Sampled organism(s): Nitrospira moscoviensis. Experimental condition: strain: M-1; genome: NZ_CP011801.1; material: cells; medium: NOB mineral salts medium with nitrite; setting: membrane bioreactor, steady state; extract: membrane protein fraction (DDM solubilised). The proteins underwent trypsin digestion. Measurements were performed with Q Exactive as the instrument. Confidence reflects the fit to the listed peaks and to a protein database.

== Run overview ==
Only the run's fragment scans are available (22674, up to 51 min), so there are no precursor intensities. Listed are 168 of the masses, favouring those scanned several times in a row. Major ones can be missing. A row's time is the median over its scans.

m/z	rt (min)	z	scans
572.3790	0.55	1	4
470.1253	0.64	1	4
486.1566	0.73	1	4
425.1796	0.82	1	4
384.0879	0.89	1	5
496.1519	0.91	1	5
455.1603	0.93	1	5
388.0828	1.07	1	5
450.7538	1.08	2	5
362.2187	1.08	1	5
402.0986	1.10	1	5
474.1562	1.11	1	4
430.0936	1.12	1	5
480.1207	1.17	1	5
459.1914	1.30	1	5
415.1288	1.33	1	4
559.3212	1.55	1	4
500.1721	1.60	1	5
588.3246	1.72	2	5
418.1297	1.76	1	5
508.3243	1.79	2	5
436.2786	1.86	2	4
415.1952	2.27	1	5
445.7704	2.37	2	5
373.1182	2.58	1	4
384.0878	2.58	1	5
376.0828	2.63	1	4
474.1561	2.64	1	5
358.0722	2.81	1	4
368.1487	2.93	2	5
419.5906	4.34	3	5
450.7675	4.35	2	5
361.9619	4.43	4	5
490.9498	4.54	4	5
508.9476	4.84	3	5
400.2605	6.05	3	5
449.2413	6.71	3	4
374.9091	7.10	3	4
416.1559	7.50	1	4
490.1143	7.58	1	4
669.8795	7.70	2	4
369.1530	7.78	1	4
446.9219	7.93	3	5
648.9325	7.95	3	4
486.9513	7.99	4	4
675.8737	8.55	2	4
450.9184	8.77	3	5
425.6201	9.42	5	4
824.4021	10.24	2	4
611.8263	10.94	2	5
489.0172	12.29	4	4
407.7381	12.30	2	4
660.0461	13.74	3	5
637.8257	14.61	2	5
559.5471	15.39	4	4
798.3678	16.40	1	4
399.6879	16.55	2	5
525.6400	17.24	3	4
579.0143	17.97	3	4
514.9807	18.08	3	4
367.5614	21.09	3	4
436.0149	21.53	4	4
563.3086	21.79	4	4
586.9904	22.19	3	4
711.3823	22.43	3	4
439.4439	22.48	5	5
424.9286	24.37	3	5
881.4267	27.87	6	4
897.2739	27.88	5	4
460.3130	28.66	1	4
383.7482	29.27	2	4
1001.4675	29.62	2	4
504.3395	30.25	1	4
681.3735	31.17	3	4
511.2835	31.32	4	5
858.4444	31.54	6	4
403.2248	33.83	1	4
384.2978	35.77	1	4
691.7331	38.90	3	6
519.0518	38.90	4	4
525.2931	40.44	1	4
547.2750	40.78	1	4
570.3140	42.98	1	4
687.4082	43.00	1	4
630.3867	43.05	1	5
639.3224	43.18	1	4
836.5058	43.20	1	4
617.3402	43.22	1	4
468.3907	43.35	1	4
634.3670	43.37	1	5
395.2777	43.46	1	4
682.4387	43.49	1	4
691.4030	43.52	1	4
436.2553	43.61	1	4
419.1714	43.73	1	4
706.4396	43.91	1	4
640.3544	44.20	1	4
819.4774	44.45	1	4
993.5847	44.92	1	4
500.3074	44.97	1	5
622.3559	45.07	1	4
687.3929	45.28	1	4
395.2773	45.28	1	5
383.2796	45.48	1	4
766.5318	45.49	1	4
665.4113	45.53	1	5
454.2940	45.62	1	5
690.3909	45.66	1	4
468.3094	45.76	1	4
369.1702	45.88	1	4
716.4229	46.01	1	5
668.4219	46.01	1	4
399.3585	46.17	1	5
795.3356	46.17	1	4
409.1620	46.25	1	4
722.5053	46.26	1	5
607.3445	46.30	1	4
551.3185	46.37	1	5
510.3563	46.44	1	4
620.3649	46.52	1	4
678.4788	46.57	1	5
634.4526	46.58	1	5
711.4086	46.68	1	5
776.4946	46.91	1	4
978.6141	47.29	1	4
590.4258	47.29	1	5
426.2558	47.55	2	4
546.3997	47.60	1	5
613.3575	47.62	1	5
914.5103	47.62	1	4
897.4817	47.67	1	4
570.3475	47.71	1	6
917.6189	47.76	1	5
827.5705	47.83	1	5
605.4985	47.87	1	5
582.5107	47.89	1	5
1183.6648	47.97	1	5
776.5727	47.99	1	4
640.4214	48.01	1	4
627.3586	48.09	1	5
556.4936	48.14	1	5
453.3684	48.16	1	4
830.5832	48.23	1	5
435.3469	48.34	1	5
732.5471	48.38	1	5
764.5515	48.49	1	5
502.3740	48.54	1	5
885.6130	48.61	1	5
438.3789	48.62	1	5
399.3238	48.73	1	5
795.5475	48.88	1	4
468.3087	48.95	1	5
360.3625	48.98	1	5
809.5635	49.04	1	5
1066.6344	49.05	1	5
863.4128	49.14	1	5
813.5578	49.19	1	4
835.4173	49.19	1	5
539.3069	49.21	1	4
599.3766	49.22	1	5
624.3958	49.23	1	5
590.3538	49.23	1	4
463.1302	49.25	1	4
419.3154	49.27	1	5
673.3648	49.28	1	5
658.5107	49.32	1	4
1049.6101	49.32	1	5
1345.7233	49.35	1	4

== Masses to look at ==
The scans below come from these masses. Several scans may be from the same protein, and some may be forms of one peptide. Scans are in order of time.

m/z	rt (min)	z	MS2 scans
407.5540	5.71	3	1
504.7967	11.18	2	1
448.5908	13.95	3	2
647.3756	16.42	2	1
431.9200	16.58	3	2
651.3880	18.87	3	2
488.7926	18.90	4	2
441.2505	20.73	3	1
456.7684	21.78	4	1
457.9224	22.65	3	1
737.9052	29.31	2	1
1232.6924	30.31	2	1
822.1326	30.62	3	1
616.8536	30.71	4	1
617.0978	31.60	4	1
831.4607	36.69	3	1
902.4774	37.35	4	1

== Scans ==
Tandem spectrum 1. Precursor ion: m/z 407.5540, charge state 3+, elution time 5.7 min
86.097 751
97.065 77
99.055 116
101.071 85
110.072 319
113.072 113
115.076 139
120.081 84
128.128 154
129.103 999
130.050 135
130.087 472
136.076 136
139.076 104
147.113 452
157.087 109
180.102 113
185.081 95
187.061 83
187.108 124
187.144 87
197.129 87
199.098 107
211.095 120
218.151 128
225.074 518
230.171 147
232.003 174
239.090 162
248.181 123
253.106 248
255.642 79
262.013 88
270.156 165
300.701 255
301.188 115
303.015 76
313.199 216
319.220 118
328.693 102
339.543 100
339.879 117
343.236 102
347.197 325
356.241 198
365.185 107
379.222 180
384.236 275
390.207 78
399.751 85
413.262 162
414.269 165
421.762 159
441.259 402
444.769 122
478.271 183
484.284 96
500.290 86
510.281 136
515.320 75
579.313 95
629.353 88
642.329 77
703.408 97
Leading candidate: RVGAGSGGTLM[+15.9949]AK (firm)
Protein: Peptidoglycan-associated protein (pal, A0A0K2GHI3)
Ion assignments: 147.113 [y1+], 218.151 [y2+], 365.185 [y3+], 478.271 [y4+], 579.313 [y5+], 313.199 [b3+], 384.236 [b4+], 441.259 [b5+], 642.329 [b8+], 129.103 [y1-H2O+], 130.087 [y1-NH3+], 301.188 [y3-CH4SO+], 414.269 [y4-CH4SO+], 515.320 [y5-CH4SO+], 510.281 [b6-H2O+], 255.642 [b6-H2O++], 356.241 [a4+], 413.262 [a5+], 86.097 [imm(L/I)]

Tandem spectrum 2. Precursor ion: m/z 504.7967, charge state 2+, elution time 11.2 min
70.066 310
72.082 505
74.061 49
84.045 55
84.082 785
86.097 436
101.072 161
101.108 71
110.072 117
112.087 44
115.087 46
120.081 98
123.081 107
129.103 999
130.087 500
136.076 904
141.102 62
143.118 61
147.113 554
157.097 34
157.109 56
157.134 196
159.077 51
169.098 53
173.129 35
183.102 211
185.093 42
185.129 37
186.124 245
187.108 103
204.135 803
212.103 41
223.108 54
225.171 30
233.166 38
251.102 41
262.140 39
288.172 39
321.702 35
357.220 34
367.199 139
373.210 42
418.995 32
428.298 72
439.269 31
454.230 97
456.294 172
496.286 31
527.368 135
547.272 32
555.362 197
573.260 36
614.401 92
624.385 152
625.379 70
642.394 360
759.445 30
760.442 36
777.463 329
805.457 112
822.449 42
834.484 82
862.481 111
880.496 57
Leading candidate: RLSVVSYGK (firm)
Protein: Peptidoglycan-associated protein (pal, A0A0K2GHI3)
Ion assignments: 147.113 [y1+], 204.135 [y2+], 367.199 [y3+], 454.230 [y4+], 456.294 [b4+], 555.362 [b5+], 642.394 [b6+], 321.702 [b6++], 805.457 [b7+], 862.481 [b8+], 129.103 [y1-H2O+], 130.087 [y1-NH3+], 186.124 [y2-H2O+], 187.108 [y2-NH3+], 439.269 [b4-NH3+], 624.385 [b6-H2O+], 428.298 [a4+], 527.368 [a5+], 614.401 [a6+], 777.463 [a7+], 834.484 [a8+], 496.286 [prec-NH3++], 223.108 [SY-CO internal], 251.102 [SY internal], 373.210 [SVVS internal], 72.082 [imm(V)], 84.082 [imm(K-NH3)], 86.097 [imm(L/I)], 101.108 [imm(K)], 112.087 [imm(R-NH3)], 136.076 [imm(Y)]

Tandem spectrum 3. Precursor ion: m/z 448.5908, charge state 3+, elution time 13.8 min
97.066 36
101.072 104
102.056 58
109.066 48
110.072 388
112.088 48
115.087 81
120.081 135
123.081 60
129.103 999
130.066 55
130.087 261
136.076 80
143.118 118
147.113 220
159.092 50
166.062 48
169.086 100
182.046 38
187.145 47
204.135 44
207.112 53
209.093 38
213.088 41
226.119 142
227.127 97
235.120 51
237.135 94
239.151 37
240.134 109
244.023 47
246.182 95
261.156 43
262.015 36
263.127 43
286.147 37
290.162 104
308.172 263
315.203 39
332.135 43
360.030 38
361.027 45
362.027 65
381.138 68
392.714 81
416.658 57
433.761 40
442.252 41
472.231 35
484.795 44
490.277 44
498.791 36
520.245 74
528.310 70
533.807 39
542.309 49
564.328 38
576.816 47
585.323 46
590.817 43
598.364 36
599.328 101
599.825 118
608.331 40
Leading candidate: REWVGRVLSNK (firm)
Protein: Small ribosomal subunit protein uS17 (rpsQ, A0A0K2G9L5)
Ion assignments: 147.113 [y1+], 261.156 [y2+], 286.147 [b2+], 472.231 [b3+], 392.714 [b6++], 442.252 [b7++], 498.791 [b8++], 542.309 [b9++], 599.328 [b10++], 129.103 [y1-H2O+], 130.087 [y1-NH3+], 585.323 [y10-H2O++], 490.277 [b8-NH3++], 590.817 [b10-NH3++], 102.056 [imm(E)], 112.088 [imm(R-NH3)], 159.092 [imm(W)], 599.825 [b10++ iso1]

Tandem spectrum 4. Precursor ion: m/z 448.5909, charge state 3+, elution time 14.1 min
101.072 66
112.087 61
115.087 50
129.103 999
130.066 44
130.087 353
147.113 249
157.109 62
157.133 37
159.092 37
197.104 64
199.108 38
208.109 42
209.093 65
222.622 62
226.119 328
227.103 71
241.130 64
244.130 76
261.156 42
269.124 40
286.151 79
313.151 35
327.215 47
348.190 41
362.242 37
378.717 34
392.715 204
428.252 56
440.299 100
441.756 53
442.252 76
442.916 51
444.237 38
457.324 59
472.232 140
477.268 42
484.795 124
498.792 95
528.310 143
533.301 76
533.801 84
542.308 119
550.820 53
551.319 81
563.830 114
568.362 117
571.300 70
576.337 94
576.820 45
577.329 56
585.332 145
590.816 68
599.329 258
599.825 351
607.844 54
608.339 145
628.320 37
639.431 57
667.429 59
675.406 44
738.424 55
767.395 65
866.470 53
Same precursor as scan 3 and at about the same time. The peaks in common include that scan's b3+, b6++, b7++, b8++, b9++, b10++, y1+ and y2+.
Leading candidate: REWVGRVLSNK (firm)
Protein: Small ribosomal subunit protein uS17 (rpsQ, A0A0K2G9L5)
Ion assignments: 147.113 [y1+], 261.156 [y2+], 348.190 [y3+], 286.151 [b2+], 472.232 [b3+], 571.300 [b4+], 628.320 [b5+], 392.715 [b6++], 442.252 [b7++], 498.792 [b8++], 542.308 [b9++], 599.329 [b10++], 129.103 [y1-H2O+], 130.087 [y1-NH3+], 244.130 [y2-NH3+], 428.252 [y8-NH3++], 269.124 [b2-NH3+], 767.395 [b6-NH3+], 866.470 [b7-NH3+], 533.301 [b9-H2O++], 590.816 [b10-NH3++], 444.237 [a3+], 442.916 [prec-NH3+++], 112.087 [imm(R-NH3)], 159.092 [imm(W)], 533.801 [b9-H2O++ iso1], 599.825 [b10++ iso1]

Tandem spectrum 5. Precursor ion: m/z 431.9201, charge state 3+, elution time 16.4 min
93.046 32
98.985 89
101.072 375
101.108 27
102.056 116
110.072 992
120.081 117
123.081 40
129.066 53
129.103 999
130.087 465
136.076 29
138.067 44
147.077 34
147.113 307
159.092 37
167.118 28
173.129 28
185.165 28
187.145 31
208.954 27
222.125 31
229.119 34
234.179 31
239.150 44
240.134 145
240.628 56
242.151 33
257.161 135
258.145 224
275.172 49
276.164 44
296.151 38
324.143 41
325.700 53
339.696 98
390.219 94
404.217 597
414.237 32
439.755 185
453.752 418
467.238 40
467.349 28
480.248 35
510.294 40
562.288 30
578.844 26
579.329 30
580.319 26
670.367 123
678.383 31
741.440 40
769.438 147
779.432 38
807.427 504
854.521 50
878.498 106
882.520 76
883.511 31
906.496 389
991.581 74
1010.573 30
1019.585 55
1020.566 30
Leading candidate: HWRVVEVIQK (firm)
Protein: Small ribosomal subunit protein uS17 (rpsQ, A0A0K2G9L5)
Ion assignments: 147.113 [y1+], 275.172 [y2+], 578.844 [y9++], 324.143 [b2+], 480.248 [b3+], 240.628 [b3++], 678.383 [b5+], 339.696 [b5++], 807.427 [b6+], 404.217 [b6++], 906.496 [b7+], 453.752 [b7++], 1019.585 [b8+], 510.294 [b8++], 129.103 [y1-H2O+], 130.087 [y1-NH3+], 257.161 [y2-H2O+], 258.145 [y2-NH3+], 562.288 [b4-NH3+], 296.151 [a2+], 779.432 [a6+], 878.498 [a7+], 991.581 [a8+], 229.119 [VE internal], 242.151 [IQ internal], 101.072 [imm(Q)], 101.108 [imm(K)], 102.056 [imm(E)], 110.072 [imm(H)], 159.092 [imm(W)]

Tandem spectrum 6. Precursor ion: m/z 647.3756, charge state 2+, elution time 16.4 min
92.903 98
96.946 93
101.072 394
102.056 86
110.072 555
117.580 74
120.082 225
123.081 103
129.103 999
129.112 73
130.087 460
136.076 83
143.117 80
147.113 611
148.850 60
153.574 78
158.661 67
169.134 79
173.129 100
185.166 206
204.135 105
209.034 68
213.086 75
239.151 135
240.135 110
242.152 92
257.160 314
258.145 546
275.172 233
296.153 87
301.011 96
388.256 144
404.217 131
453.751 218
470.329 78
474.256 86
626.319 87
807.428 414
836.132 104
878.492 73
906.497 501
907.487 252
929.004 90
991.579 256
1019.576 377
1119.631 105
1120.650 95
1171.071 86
Same neutral mass as scan 5, at another charge and at about the same time. Shared peaks include that scan's b6+, b6++, b7+, b7++, b8+, y1+ and y2+.
Leading candidate: HWRVVEVIQK (good)
Protein: Small ribosomal subunit protein uS17 (rpsQ, A0A0K2G9L5)
Ion assignments: 147.113 [y1+], 275.172 [y2+], 388.256 [y3+], 807.428 [b6+], 404.217 [b6++], 906.497 [b7+], 453.751 [b7++], 1019.576 [b8+], 129.103 [y1-H2O+], 130.087 [y1-NH3+], 257.160 [y2-H2O+], 258.145 [y2-NH3+], 296.153 [a2+], 991.579 [a8+], 242.152 [IQ internal], 101.072 [imm(Q)], 102.056 [imm(E)], 110.072 [imm(H)]

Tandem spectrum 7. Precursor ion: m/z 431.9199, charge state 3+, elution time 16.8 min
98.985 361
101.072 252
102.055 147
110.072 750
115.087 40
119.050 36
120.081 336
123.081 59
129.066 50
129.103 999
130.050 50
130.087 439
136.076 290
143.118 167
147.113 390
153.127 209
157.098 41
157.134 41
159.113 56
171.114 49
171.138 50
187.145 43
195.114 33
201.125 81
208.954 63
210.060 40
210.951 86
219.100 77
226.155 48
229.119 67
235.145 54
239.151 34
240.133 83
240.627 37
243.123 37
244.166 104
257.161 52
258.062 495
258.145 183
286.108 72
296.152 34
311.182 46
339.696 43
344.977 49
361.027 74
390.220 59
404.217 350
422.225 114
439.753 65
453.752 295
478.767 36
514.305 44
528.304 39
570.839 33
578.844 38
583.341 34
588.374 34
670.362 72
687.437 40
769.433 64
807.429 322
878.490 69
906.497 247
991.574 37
Same precursor as scan 5 and at about the same time. Shared peaks include that scan's b3++, b5++, b6+, b6++, b7+, b7++, y1+ and y9++.
Leading candidate: HWRVVEVIQK (firm)
Protein: Small ribosomal subunit protein uS17 (rpsQ, A0A0K2G9L5)
Ion assignments: 147.113 [y1+], 244.166 [y4++], 578.844 [y9++], 240.627 [b3++], 339.696 [b5++], 807.429 [b6+], 404.217 [b6++], 906.497 [b7+], 453.752 [b7++], 129.103 [y1-H2O+], 130.087 [y1-NH3+], 257.161 [y2-H2O+], 258.145 [y2-NH3+], 296.152 [a2+], 101.072 [imm(Q)], 102.055 [imm(E)], 110.072 [imm(H)]

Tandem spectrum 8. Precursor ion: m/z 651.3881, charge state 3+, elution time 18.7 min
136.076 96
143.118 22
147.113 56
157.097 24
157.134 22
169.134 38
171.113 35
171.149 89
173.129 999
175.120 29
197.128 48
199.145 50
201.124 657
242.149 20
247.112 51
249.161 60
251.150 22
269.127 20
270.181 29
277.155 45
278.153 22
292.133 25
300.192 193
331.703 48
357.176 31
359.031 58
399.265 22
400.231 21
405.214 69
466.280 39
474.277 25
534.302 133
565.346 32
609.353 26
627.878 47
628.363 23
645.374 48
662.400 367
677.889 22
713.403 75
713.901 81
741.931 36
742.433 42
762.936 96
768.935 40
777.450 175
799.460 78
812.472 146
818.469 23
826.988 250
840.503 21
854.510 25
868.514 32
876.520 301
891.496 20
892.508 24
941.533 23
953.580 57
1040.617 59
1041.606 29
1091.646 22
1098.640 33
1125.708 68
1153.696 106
Leading candidate: TVVVAVERSVIHPVYRK (firm)
Protein: Small ribosomal subunit protein uS17 (rpsQ, A0A0K2G9L5)
Ion assignments: 147.113 [y1+], 466.280 [y3+], 565.346 [y4+], 662.400 [y5+], 331.703 [y5++], 799.460 [y6+], 400.231 [y6++], 1098.640 [y9+], 627.878 [y10++], 741.931 [y12++], 777.450 [y13++], 826.988 [y14++], 876.520 [y15++], 201.124 [b2+], 300.192 [b3+], 399.265 [b4+], 854.510 [b8+], 941.533 [b9+], 1040.617 [b10+], 1153.696 [b11+], 768.935 [y13-NH3++], 818.469 [y14-NH3++], 173.129 [a2+], 1125.708 [a11+], 143.118 [VA-CO internal], 169.134 [PV-CO internal], 171.113 [VA internal], 171.149 [VV-CO internal], 197.128 [PV internal], 199.145 [VV internal], 251.150 [IH internal], 270.181 [VVA internal], 136.076 [imm(Y)], 742.433 [y12++ iso1]

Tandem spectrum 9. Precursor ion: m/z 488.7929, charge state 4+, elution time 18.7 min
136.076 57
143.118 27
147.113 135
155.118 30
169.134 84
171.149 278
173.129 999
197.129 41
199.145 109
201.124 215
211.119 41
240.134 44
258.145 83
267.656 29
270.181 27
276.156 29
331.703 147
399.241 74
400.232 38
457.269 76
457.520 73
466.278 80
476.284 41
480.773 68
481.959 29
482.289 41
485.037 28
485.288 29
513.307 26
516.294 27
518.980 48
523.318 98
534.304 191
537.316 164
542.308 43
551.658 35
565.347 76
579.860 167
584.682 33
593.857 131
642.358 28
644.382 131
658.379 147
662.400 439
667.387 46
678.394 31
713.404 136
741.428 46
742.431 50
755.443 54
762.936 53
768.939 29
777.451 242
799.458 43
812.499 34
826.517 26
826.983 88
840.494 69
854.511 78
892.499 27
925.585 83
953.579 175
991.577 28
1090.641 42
Same neutral mass as scan 8, in a different charge state and at about the same time. The peaks in common include scan 8's y3+, y4+, y5+, y5++, y6+, y6++, y13++ and y14++.
Leading candidate: TVVVAVERSVIHPVYRK (firm)
Protein: Small ribosomal subunit protein uS17 (rpsQ, A0A0K2G9L5)
Ion assignments: 147.113 [y1+], 466.278 [y3+], 565.347 [y4+], 662.400 [y5+], 331.703 [y5++], 799.458 [y6+], 400.232 [y6++], 777.451 [y13++], 826.983 [y14++], 551.658 [y14+++], 584.682 [y15+++], 201.124 [b2+], 854.511 [b8+], 768.939 [y13-NH3++], 173.129 [a2+], 826.517 [a8+], 169.134 [PV-CO internal], 171.149 [VV-CO internal], 197.129 [PV internal], 199.145 [VV internal], 270.181 [VVA internal], 516.294 [PVYR internal], 136.076 [imm(Y)]

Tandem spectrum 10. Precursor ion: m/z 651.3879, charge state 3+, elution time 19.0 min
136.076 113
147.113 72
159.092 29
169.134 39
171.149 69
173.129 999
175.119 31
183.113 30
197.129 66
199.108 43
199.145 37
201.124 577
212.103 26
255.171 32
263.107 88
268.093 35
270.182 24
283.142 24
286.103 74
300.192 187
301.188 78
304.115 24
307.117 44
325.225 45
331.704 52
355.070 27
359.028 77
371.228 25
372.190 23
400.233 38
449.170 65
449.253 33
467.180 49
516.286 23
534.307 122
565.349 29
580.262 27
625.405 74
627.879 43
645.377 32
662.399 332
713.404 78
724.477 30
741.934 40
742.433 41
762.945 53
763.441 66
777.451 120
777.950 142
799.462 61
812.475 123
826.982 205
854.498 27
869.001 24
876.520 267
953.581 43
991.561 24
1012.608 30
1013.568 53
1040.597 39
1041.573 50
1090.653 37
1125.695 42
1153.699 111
The same precursor as scan 8 and at about the same time. Shared peaks include that scan's y5++, y6+, y6++, y10++, y12++, y13++, y14++ and y15++.
Leading candidate: TVVVAVERSVIHPVYRK (firm)
Protein: Small ribosomal subunit protein uS17 (rpsQ, A0A0K2G9L5)
Ion assignments: 147.113 [y1+], 565.349 [y4+], 662.399 [y5+], 331.704 [y5++], 799.462 [y6+], 400.233 [y6++], 627.879 [y10++], 741.934 [y12++], 777.451 [y13++], 826.982 [y14++], 876.520 [y15++], 201.124 [b2+], 300.192 [b3+], 1153.699 [b11+], 449.253 [y3-NH3+], 183.113 [b2-H2O+], 173.129 [a2+], 1125.695 [a11+], 645.377 [prec-H2O+++], 169.134 [PV-CO internal], 171.149 [VV-CO internal], 197.129 [PV internal], 199.145 [VV internal], 270.182 [VVA internal], 136.076 [imm(Y)], 742.433 [y12++ iso1], 777.950 [y13++ iso1]

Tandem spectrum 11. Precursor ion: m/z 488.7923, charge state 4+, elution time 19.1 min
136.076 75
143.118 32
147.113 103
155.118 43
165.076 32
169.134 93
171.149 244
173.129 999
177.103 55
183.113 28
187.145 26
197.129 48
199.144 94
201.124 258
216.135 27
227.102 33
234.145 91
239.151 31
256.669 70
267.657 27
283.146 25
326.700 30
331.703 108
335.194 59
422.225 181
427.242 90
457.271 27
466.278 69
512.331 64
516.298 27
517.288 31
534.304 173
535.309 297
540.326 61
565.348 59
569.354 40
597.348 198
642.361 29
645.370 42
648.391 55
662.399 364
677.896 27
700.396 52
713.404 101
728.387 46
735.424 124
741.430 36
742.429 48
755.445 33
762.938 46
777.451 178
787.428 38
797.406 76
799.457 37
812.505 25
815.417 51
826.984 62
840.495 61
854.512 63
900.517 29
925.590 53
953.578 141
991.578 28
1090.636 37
The same neutral mass as scan 10, in a different charge state and at about the same time. Recurring here: scan 10's b2+, y1+, y4+, y5+, y5++, y6+, y13++ and y14++.
Leading candidate: TVVVAVERSVIHPVYRK (firm)
Protein: Small ribosomal subunit protein uS17 (rpsQ, A0A0K2G9L5)
Ion assignments: 147.113 [y1+], 466.278 [y3+], 565.348 [y4+], 662.399 [y5+], 331.703 [y5++], 799.457 [y6+], 777.451 [y13++], 826.984 [y14++], 201.124 [b2+], 854.512 [b8+], 645.370 [y5-NH3+], 183.113 [b2-H2O+], 735.424 [b14-NH3++], 173.129 [a2+], 169.134 [PV-CO internal], 171.149 [VV-CO internal], 197.129 [PV internal], 199.144 [VV internal], 136.076 [imm(Y)]

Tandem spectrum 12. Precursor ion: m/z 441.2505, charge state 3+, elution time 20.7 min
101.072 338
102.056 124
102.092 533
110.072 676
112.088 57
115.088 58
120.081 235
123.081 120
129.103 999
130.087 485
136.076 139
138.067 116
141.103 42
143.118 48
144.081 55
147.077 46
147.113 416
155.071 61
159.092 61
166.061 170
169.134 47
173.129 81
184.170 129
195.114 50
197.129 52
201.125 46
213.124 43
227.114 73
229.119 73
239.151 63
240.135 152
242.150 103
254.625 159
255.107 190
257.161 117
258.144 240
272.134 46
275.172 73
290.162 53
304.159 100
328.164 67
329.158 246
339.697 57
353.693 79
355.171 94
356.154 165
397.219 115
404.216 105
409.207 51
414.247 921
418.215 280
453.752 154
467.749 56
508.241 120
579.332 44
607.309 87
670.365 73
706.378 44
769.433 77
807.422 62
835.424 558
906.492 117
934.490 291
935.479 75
Relative to scan 5, the neutral mass is about 27.99 Da heavier. Shared peaks include scan 5's y1+ and y2+. Moved by the same mass, divided by the ion's charge: that scan's b3+ to 508.241, b3++ to 254.625, b5+ to 706.378, b5++ to 353.693, b6+ to 835.424.
Leading candidate: [+27.9949]-HWRVVEVIQK (good)
Protein: Small ribosomal subunit protein uS17 (rpsQ, A0A0K2G9L5)
Ion assignments: 147.113 [y1+], 275.172 [y2+], 166.061 [b1+], 508.241 [b3+], 254.625 [b3++], 607.309 [b4+], 304.159 [b4++], 706.378 [b5+], 353.693 [b5++], 835.424 [b6+], 418.215 [b6++], 934.490 [b7+], 467.749 [b7++], 129.103 [y1-H2O+], 130.087 [y1-NH3+], 257.161 [y2-H2O+], 258.144 [y2-NH3+], 409.207 [b6-H2O++], 138.067 [a1+], 807.422 [a6+], 906.492 [a7+], 101.072 [imm(Q)], 102.056 [imm(E)], 110.072 [imm(H)], 112.088 [imm(R-NH3)], 159.092 [imm(W)]

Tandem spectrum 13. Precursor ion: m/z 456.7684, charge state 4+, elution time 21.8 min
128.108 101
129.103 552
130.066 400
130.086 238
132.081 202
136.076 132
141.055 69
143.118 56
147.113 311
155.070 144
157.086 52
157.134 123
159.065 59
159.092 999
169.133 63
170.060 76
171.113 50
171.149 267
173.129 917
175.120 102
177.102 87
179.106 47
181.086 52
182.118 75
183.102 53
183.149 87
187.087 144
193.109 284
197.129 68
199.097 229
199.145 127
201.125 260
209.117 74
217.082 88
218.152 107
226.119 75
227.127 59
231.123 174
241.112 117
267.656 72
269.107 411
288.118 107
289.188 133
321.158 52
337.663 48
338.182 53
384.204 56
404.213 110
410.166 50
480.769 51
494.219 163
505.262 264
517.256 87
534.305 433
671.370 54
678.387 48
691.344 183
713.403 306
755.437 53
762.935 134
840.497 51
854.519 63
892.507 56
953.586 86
Compared with scan 11, the neutral mass is about 128.10 Da lighter. The peaks in common include that scan's b2+ and b8+. Moved by the same mass, divided by the ion's charge: that scan's y3+ to 338.182 (y2+ here), y5+ to 534.305 (y4+ here), y5++ to 267.656 (y4++ here), y6+ to 671.370 (y5+ here), y13++ to 713.403 (y12++ here).
Leading candidate: TVVVAVERSVIHPVYR (firm)
Protein: Small ribosomal subunit protein uS17 (rpsQ, A0A0K2G9L5)
Ion assignments: 175.120 [y1+], 338.182 [y2+], 534.305 [y4+], 267.656 [y4++], 671.370 [y5+], 713.403 [y12++], 762.935 [y13++], 201.125 [b2+], 854.519 [b8+], 321.158 [y2-NH3+], 173.129 [a2+], 136.076 [imm(Y)]

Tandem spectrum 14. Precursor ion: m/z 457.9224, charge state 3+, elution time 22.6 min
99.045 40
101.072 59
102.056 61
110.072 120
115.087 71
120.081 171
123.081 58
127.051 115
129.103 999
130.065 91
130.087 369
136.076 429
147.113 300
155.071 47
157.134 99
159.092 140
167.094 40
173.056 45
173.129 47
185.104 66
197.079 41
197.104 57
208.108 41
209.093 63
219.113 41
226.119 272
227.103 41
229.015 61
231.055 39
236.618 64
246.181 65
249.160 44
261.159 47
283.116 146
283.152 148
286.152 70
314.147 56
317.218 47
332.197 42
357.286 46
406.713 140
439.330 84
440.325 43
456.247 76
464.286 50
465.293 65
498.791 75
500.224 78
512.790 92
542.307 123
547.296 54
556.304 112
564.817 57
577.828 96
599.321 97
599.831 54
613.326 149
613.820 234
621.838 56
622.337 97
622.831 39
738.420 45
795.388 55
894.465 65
Relative to scan 4, this peptide measures about 27.99 Da heavier. The peaks in common include that scan's y1+ and y2+. Shifted by that mass, divided by the ion's charge: scan 4's b2+ to 314.147, b3+ to 500.224, b6++ to 406.713, b7++ to 456.247, b8++ to 512.790.
Leading candidate: [+27.9949]-REWVGRVLSNK (fair)
Protein: Small ribosomal subunit protein uS17 (rpsQ, A0A0K2G9L5), if the peptide is right
Ion assignments: 147.113 [y1+], 261.159 [y2+], 185.104 [b1+], 314.147 [b2+], 500.224 [b3+], 406.713 [b6++], 456.247 [b7++], 512.790 [b8++], 556.304 [b9++], 613.326 [b10++], 129.103 [y1-H2O+], 130.087 [y1-NH3+], 795.388 [b6-NH3+], 894.465 [b7-NH3+], 547.296 [b9-H2O++], 286.152 [a2+], 102.056 [imm(E)], 159.092 [imm(W)]

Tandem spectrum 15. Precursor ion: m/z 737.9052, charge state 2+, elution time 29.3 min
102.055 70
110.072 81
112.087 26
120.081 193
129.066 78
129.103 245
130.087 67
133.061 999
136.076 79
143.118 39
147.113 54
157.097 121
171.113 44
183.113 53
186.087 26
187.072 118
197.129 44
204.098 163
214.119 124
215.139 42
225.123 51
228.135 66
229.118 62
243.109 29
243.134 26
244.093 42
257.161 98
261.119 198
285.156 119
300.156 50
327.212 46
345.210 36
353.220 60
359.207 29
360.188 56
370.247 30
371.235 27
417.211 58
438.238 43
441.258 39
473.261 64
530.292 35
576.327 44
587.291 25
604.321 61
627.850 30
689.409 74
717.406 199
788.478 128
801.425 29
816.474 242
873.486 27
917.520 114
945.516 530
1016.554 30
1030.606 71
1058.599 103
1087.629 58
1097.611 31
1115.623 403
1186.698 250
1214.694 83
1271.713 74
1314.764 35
Leading candidate: AVRNYLVELGVGAN (firm)
Protein: Peptidoglycan-associated protein (pal, A0A0K2GHI3)
Ion assignments: 133.061 [y1+], 204.098 [y2+], 261.119 [y3+], 360.188 [y4+], 417.211 [y5+], 530.292 [y6+], 171.113 [b2+], 327.212 [b3+], 441.258 [b4+], 604.321 [b5+], 717.406 [b6+], 816.474 [b7+], 945.516 [b8+], 473.261 [b8++], 1058.599 [b9+], 1115.623 [b10+], 1214.694 [b11+], 1271.713 [b12+], 186.087 [y2-H2O+], 187.072 [y2-NH3+], 243.109 [y3-H2O+], 244.093 [y3-NH3+], 587.291 [b5-NH3+], 1097.611 [b10-H2O+], 627.850 [b12-NH3++], 143.118 [a2+], 576.327 [a5+], 689.409 [a6+], 788.478 [a7+], 917.520 [a8+], 1030.606 [a9+], 1087.629 [a10+], 1186.698 [a11+], 129.066 [GA internal], 129.103 [GV-CO internal], 157.097 [GV internal], 214.119 [GVG internal], 215.139 [EL-CO internal], 225.123 [EL-H2O internal], 228.135 [VGA internal], 229.118 [VE internal], 243.134 [EL internal], 285.156 [GVGA internal], 300.156 [ELG internal], 102.055 [imm(E)], 112.087 [imm(R-NH3)], 136.076 [imm(Y)]

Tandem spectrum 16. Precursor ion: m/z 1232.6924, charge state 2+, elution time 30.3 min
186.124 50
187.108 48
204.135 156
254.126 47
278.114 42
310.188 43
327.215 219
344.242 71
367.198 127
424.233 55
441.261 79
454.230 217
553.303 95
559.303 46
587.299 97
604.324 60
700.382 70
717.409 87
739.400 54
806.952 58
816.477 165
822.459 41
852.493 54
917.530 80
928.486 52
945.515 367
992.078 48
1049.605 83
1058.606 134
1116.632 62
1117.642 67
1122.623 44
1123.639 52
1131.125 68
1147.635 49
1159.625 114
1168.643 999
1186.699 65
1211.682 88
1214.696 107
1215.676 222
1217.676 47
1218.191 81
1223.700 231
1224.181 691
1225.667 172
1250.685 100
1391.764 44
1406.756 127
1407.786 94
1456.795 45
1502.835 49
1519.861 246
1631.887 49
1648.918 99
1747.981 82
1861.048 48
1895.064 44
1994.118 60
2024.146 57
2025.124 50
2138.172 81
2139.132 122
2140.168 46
Relative to scan 15, the neutral mass is about 989.57 Da heavier. Recurring here: that scan's b3+, b4+, b5+, b6+, b7+, b8+, b9+ and b11+. Shifted by that mass: scan 15's y1+ to 1122.623 (y10+ here), y3+ to 1250.685 (y12+ here), y5+ to 1406.756 (y14+ here), y6+ to 1519.861 (y15+ here).
Leading candidate: AVRNYLVELGVGANRLSVVSYGK (firm)
Protein: Peptidoglycan-associated protein (pal, A0A0K2GHI3)
Ion assignments: 204.135 [y2+], 367.198 [y3+], 454.230 [y4+], 553.303 [y5+], 739.400 [y7+], 852.493 [y8+], 1122.623 [y10+], 1250.685 [y12+], 1406.756 [y14+], 1519.861 [y15+], 1648.918 [y16+], 1747.981 [y17+], 1861.048 [y18+], 2024.146 [y19+], 2138.172 [y20+], 1147.635 [y21++], 327.215 [b3+], 441.261 [b4+], 604.324 [b5+], 717.409 [b6+], 816.477 [b7+], 945.515 [b8+], 1058.606 [b9+], 1214.696 [b11+], 1456.795 [b14+], 806.952 [b15++], 1049.605 [b20++], 1131.125 [b21++], 1159.625 [b22++], 186.124 [y2-H2O+], 187.108 [y2-NH3+], 1502.835 [y15-NH3+], 1631.887 [y16-NH3+], 310.188 [b3-NH3+], 424.233 [b4-NH3+], 587.299 [b5-NH3+], 700.382 [b6-NH3+], 928.486 [b8-NH3+], 1895.064 [b18-NH3+], 1994.118 [b19-NH3+], 1186.699 [a11+], 1223.700 [prec-H2O++], 1224.181 [prec-NH3++], 278.114 [NY internal]

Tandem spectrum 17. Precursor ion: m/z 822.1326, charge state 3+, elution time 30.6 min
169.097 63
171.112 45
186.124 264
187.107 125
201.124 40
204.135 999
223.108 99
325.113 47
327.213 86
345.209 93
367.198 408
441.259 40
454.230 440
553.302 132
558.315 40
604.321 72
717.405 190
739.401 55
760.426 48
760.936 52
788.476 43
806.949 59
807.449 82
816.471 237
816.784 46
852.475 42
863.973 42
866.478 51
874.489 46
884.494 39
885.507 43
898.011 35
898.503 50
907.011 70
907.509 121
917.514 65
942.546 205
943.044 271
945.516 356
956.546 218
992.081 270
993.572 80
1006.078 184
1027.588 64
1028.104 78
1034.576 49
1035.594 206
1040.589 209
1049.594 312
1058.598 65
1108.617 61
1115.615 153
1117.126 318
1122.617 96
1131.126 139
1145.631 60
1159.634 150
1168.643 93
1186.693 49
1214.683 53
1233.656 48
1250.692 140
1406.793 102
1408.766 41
The same neutral mass as scan 16, in a different charge state and at about the same time. The peaks in common include scan 16's y2+, y3+, y4+, y5+, y7+, y8+, y10+ and y12+.
Leading candidate: AVRNYLVELGVGANRLSVVSYGK (firm)
Protein: Peptidoglycan-associated protein (pal, A0A0K2GHI3)
Ion assignments: 204.135 [y2+], 367.198 [y3+], 454.230 [y4+], 553.302 [y5+], 739.401 [y7+], 852.475 [y8+], 1122.617 [y10+], 1250.692 [y12+], 1406.793 [y14+], 760.426 [y15++], 874.489 [y17++], 171.112 [b2+], 327.213 [b3+], 441.259 [b4+], 604.321 [b5+], 717.405 [b6+], 816.471 [b7+], 945.516 [b8+], 1058.598 [b9+], 1115.615 [b10+], 558.315 [b10++], 1214.683 [b11+], 806.949 [b15++], 907.011 [b17++], 956.546 [b18++], 1006.078 [b19++], 1049.594 [b20++], 1131.126 [b21++], 1159.634 [b22++], 186.124 [y2-H2O+], 187.107 [y2-NH3+], 1233.656 [y12-NH3+], 1040.589 [b9-H2O+], 898.011 [b17-H2O++], 898.503 [b17-NH3++], 788.476 [a7+], 1186.693 [a11+], 201.124 [LS internal], 807.449 [b15++ iso1], 907.509 [b17++ iso1]

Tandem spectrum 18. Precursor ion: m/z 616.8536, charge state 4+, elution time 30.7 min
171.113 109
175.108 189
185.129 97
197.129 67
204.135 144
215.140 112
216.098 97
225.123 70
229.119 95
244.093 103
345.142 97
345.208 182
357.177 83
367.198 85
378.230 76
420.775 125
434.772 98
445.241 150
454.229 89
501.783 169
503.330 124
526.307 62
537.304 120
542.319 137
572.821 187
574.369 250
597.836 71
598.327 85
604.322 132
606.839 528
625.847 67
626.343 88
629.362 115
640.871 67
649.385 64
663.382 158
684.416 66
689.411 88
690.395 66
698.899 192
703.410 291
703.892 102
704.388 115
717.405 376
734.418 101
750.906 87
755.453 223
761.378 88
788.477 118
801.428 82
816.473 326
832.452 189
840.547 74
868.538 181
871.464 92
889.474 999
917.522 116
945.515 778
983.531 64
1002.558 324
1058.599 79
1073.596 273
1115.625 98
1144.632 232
Same neutral mass as scan 17, at another charge and at about the same time. The peaks in common include that scan's b6+, b7+, b8+, b9+, b10+, y2+, y3+ and y4+.
Leading candidate: AVRNYLVELGVGANRLSVVSYGK (good)
Protein: Peptidoglycan-associated protein (pal, A0A0K2GHI3)
Ion assignments: 204.135 [y2+], 367.198 [y3+], 454.229 [y4+], 625.847 [y12++], 703.892 [y14++], 171.113 [b2+], 604.322 [b5+], 717.405 [b6+], 816.473 [b7+], 945.515 [b8+], 1058.599 [b9+], 1115.625 [b10+], 689.411 [a6+], 788.477 [a7+], 917.522 [a8+], 626.343 [y12++ iso1], 704.388 [y14++ iso1]

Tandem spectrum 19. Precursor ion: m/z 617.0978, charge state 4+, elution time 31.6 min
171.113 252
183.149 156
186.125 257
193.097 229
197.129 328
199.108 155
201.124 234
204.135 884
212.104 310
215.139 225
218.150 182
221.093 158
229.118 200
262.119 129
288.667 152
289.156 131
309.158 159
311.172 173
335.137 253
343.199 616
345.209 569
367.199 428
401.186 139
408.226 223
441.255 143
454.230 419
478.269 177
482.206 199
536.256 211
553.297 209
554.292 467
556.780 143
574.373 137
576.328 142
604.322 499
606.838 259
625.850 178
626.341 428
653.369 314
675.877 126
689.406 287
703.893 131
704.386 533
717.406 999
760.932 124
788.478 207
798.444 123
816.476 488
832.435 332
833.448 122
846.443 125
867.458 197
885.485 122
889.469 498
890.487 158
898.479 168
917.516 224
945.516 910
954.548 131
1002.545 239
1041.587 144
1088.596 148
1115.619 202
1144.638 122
Relative to scan 18, this peptide measures about 0.98 Da heavier. The peaks in common include scan 18's b5+, b6+, b7+, b8+, b10+, y2+, y3+ and y4+. Moved by the same mass, divided by the ion's charge: that scan's y12++ to 626.341, y14++ to 704.386.
Leading candidate: AVRNYLVELGVGAN[+0.9840]RLSVVSYGK (good)
Protein: Peptidoglycan-associated protein (pal, A0A0K2GHI3)
Ion assignments: 204.135 [y2+], 367.199 [y3+], 454.230 [y4+], 553.297 [y5+], 626.341 [y12++], 675.877 [y13++], 704.386 [y14++], 760.932 [y15++], 171.113 [b2+], 441.255 [b4+], 604.322 [b5+], 717.406 [b6+], 816.476 [b7+], 945.516 [b8+], 1115.619 [b10+], 576.328 [b16+++], 186.125 [y2-H2O+], 1041.587 [b9-NH3+], 798.444 [b15-H2O++], 788.478 [a7+], 193.097 [YG-CO internal], 201.124 [LS internal], 221.093 [YG internal], 229.118 [VE internal]

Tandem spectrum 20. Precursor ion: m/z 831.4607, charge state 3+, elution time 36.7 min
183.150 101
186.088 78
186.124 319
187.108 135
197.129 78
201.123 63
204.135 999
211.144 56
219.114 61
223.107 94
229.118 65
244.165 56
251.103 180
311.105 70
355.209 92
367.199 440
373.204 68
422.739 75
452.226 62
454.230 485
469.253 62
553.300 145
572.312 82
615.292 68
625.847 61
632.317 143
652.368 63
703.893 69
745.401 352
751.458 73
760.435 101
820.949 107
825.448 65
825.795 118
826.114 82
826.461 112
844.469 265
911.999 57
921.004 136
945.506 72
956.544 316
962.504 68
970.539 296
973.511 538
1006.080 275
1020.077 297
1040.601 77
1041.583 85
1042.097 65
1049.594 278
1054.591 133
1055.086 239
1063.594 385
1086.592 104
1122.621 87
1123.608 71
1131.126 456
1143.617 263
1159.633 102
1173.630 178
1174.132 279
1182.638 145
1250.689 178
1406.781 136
Relative to scan 18, the neutral mass is about 27.97 Da heavier. Recurring here: scan 18's y2+, y3+, y4+, y12++ and y14++. Moved by the same mass: that scan's b8+ to 973.511, b9+ to 1086.592, b10+ to 1143.617.
Leading candidate: [+27.9949]-AVRNYLVELGVGANRLSVVSYGK (good)
Protein: Peptidoglycan-associated protein (pal, A0A0K2GHI3)
Ion assignments: 204.135 [y2+], 367.199 [y3+], 454.230 [y4+], 553.300 [y5+], 652.368 [y6+], 1122.621 [y10+], 1250.689 [y12+], 625.847 [y12++], 1406.781 [y14+], 703.893 [y14++], 760.435 [y15++], 355.209 [b3+], 469.253 [b4+], 632.317 [b5+], 745.401 [b6+], 373.204 [b6++], 844.469 [b7+], 422.739 [b7++], 973.511 [b8+], 1086.592 [b9+], 1143.617 [b10+], 572.312 [b10++], 820.949 [b15++], 921.004 [b17++], 970.539 [b18++], 1020.077 [b19++], 1063.594 [b20++], 1173.630 [b22++], 186.124 [y2-H2O+], 187.108 [y2-NH3+], 452.226 [b4-NH3+], 615.292 [b5-NH3+], 826.461 [b7-H2O+], 911.999 [b17-H2O++], 1054.591 [b20-H2O++], 1055.086 [b20-NH3++], 186.088 [AN internal], 201.123 [LS internal], 223.107 [SY-CO internal], 229.118 [VE internal], 251.103 [SY internal], 1174.132 [b22++ iso1]

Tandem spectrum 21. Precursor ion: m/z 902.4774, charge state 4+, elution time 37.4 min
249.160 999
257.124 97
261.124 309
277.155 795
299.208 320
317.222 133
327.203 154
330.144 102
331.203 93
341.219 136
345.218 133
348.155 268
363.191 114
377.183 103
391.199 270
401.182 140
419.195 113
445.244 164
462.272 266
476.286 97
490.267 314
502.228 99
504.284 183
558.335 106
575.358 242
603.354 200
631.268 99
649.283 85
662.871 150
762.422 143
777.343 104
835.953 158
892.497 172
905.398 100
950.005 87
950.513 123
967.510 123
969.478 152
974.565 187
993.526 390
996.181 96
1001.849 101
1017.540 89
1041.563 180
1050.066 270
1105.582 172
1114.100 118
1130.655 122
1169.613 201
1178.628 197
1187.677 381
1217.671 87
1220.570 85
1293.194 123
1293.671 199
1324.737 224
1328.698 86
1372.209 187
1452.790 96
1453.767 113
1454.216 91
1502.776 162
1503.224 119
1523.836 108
Leading candidate: IYVGGLPYSATEQQLSDLFAQHGGVASARIITDK as its M+1 isotope (firm)
Protein: Putative RNA-binding protein RbpF (rbpF, A0A0K2GHG7)
Ion assignments: 363.191 [y3+], 249.160 [y6+++], 974.565 [y9+], 1130.655 [y11+], 1187.677 [y12+], 1324.737 [y13+], 662.871 [y13++], 1452.790 [y14+], 1523.836 [y15+], 762.422 [y15++], 835.953 [y16++], 892.497 [y17++], 950.005 [y18++], 993.526 [y19++], 1050.066 [y20++], 1114.100 [y21++], 1328.698 [y25++], 1372.209 [y26++], 1001.849 [y28+++], 277.155 [b2+], 490.267 [b5+], 603.354 [b6+], 950.513 [b9+], 1041.563 [y20-NH3++], 1105.582 [y21-NH3++], 1169.613 [y22-NH3++], 462.272 [a5+], 575.358 [a6+], 257.124 [QQ internal], 261.124 [PY internal], 327.203 [VGGL internal], 330.144 [PYS-H2O internal], 348.155 [PYS internal], 377.183 [YVGG internal], 419.195 [PYSA internal], 649.283 [PYSATE internal]

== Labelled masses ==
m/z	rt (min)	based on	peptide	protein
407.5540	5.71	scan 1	RVGAGSGGTLM[+15.9949]AK	pal
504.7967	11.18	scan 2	RLSVVSYGK	pal
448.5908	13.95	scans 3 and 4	REWVGRVLSNK	rpsQ
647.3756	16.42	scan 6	HWRVVEVIQK	rpsQ
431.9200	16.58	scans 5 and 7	HWRVVEVIQK	rpsQ
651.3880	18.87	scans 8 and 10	TVVVAVERSVIHPVYRK	rpsQ
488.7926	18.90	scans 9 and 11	TVVVAVERSVIHPVYRK	rpsQ
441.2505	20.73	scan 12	[+27.9949]-HWRVVEVIQK	rpsQ
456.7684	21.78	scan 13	TVVVAVERSVIHPVYR	rpsQ
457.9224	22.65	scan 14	[+27.9949]-REWVGRVLSNK (uncertain)	rpsQ, if the peptide is right
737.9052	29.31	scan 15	AVRNYLVELGVGAN	pal
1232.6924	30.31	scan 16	AVRNYLVELGVGANRLSVVSYGK	pal
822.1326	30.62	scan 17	AVRNYLVELGVGANRLSVVSYGK	pal
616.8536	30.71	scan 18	AVRNYLVELGVGANRLSVVSYGK	pal
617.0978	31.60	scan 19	AVRNYLVELGVGAN[+0.9840]RLSVVSYGK	pal
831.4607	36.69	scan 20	[+27.9949]-AVRNYLVELGVGANRLSVVSYGK	pal
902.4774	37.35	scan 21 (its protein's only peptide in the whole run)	IYVGGLPYSATEQQLSDLFAQHGGVASARIITDK as its M+1 isotope	rbpF (rests on one peptide)

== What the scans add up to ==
- Scans 1, 2, 15, 16, 17, 18, 19 and 20: 4 peptides of Peptidoglycan-associated protein (pal, A0A0K2GHI3). These scans cover residues 100-112 and 197-219 of its 246 residues.
- Scans 3, 4, 5, 6, 7, 8, 9, 10, 11, 12 and 13: 4 peptides of Small ribosomal subunit protein uS17 (rpsQ, A0A0K2G9L5). These scans cover residues 8-18, 22-38 and 74-83 of its 87 residues. Scan 14 may belong here too.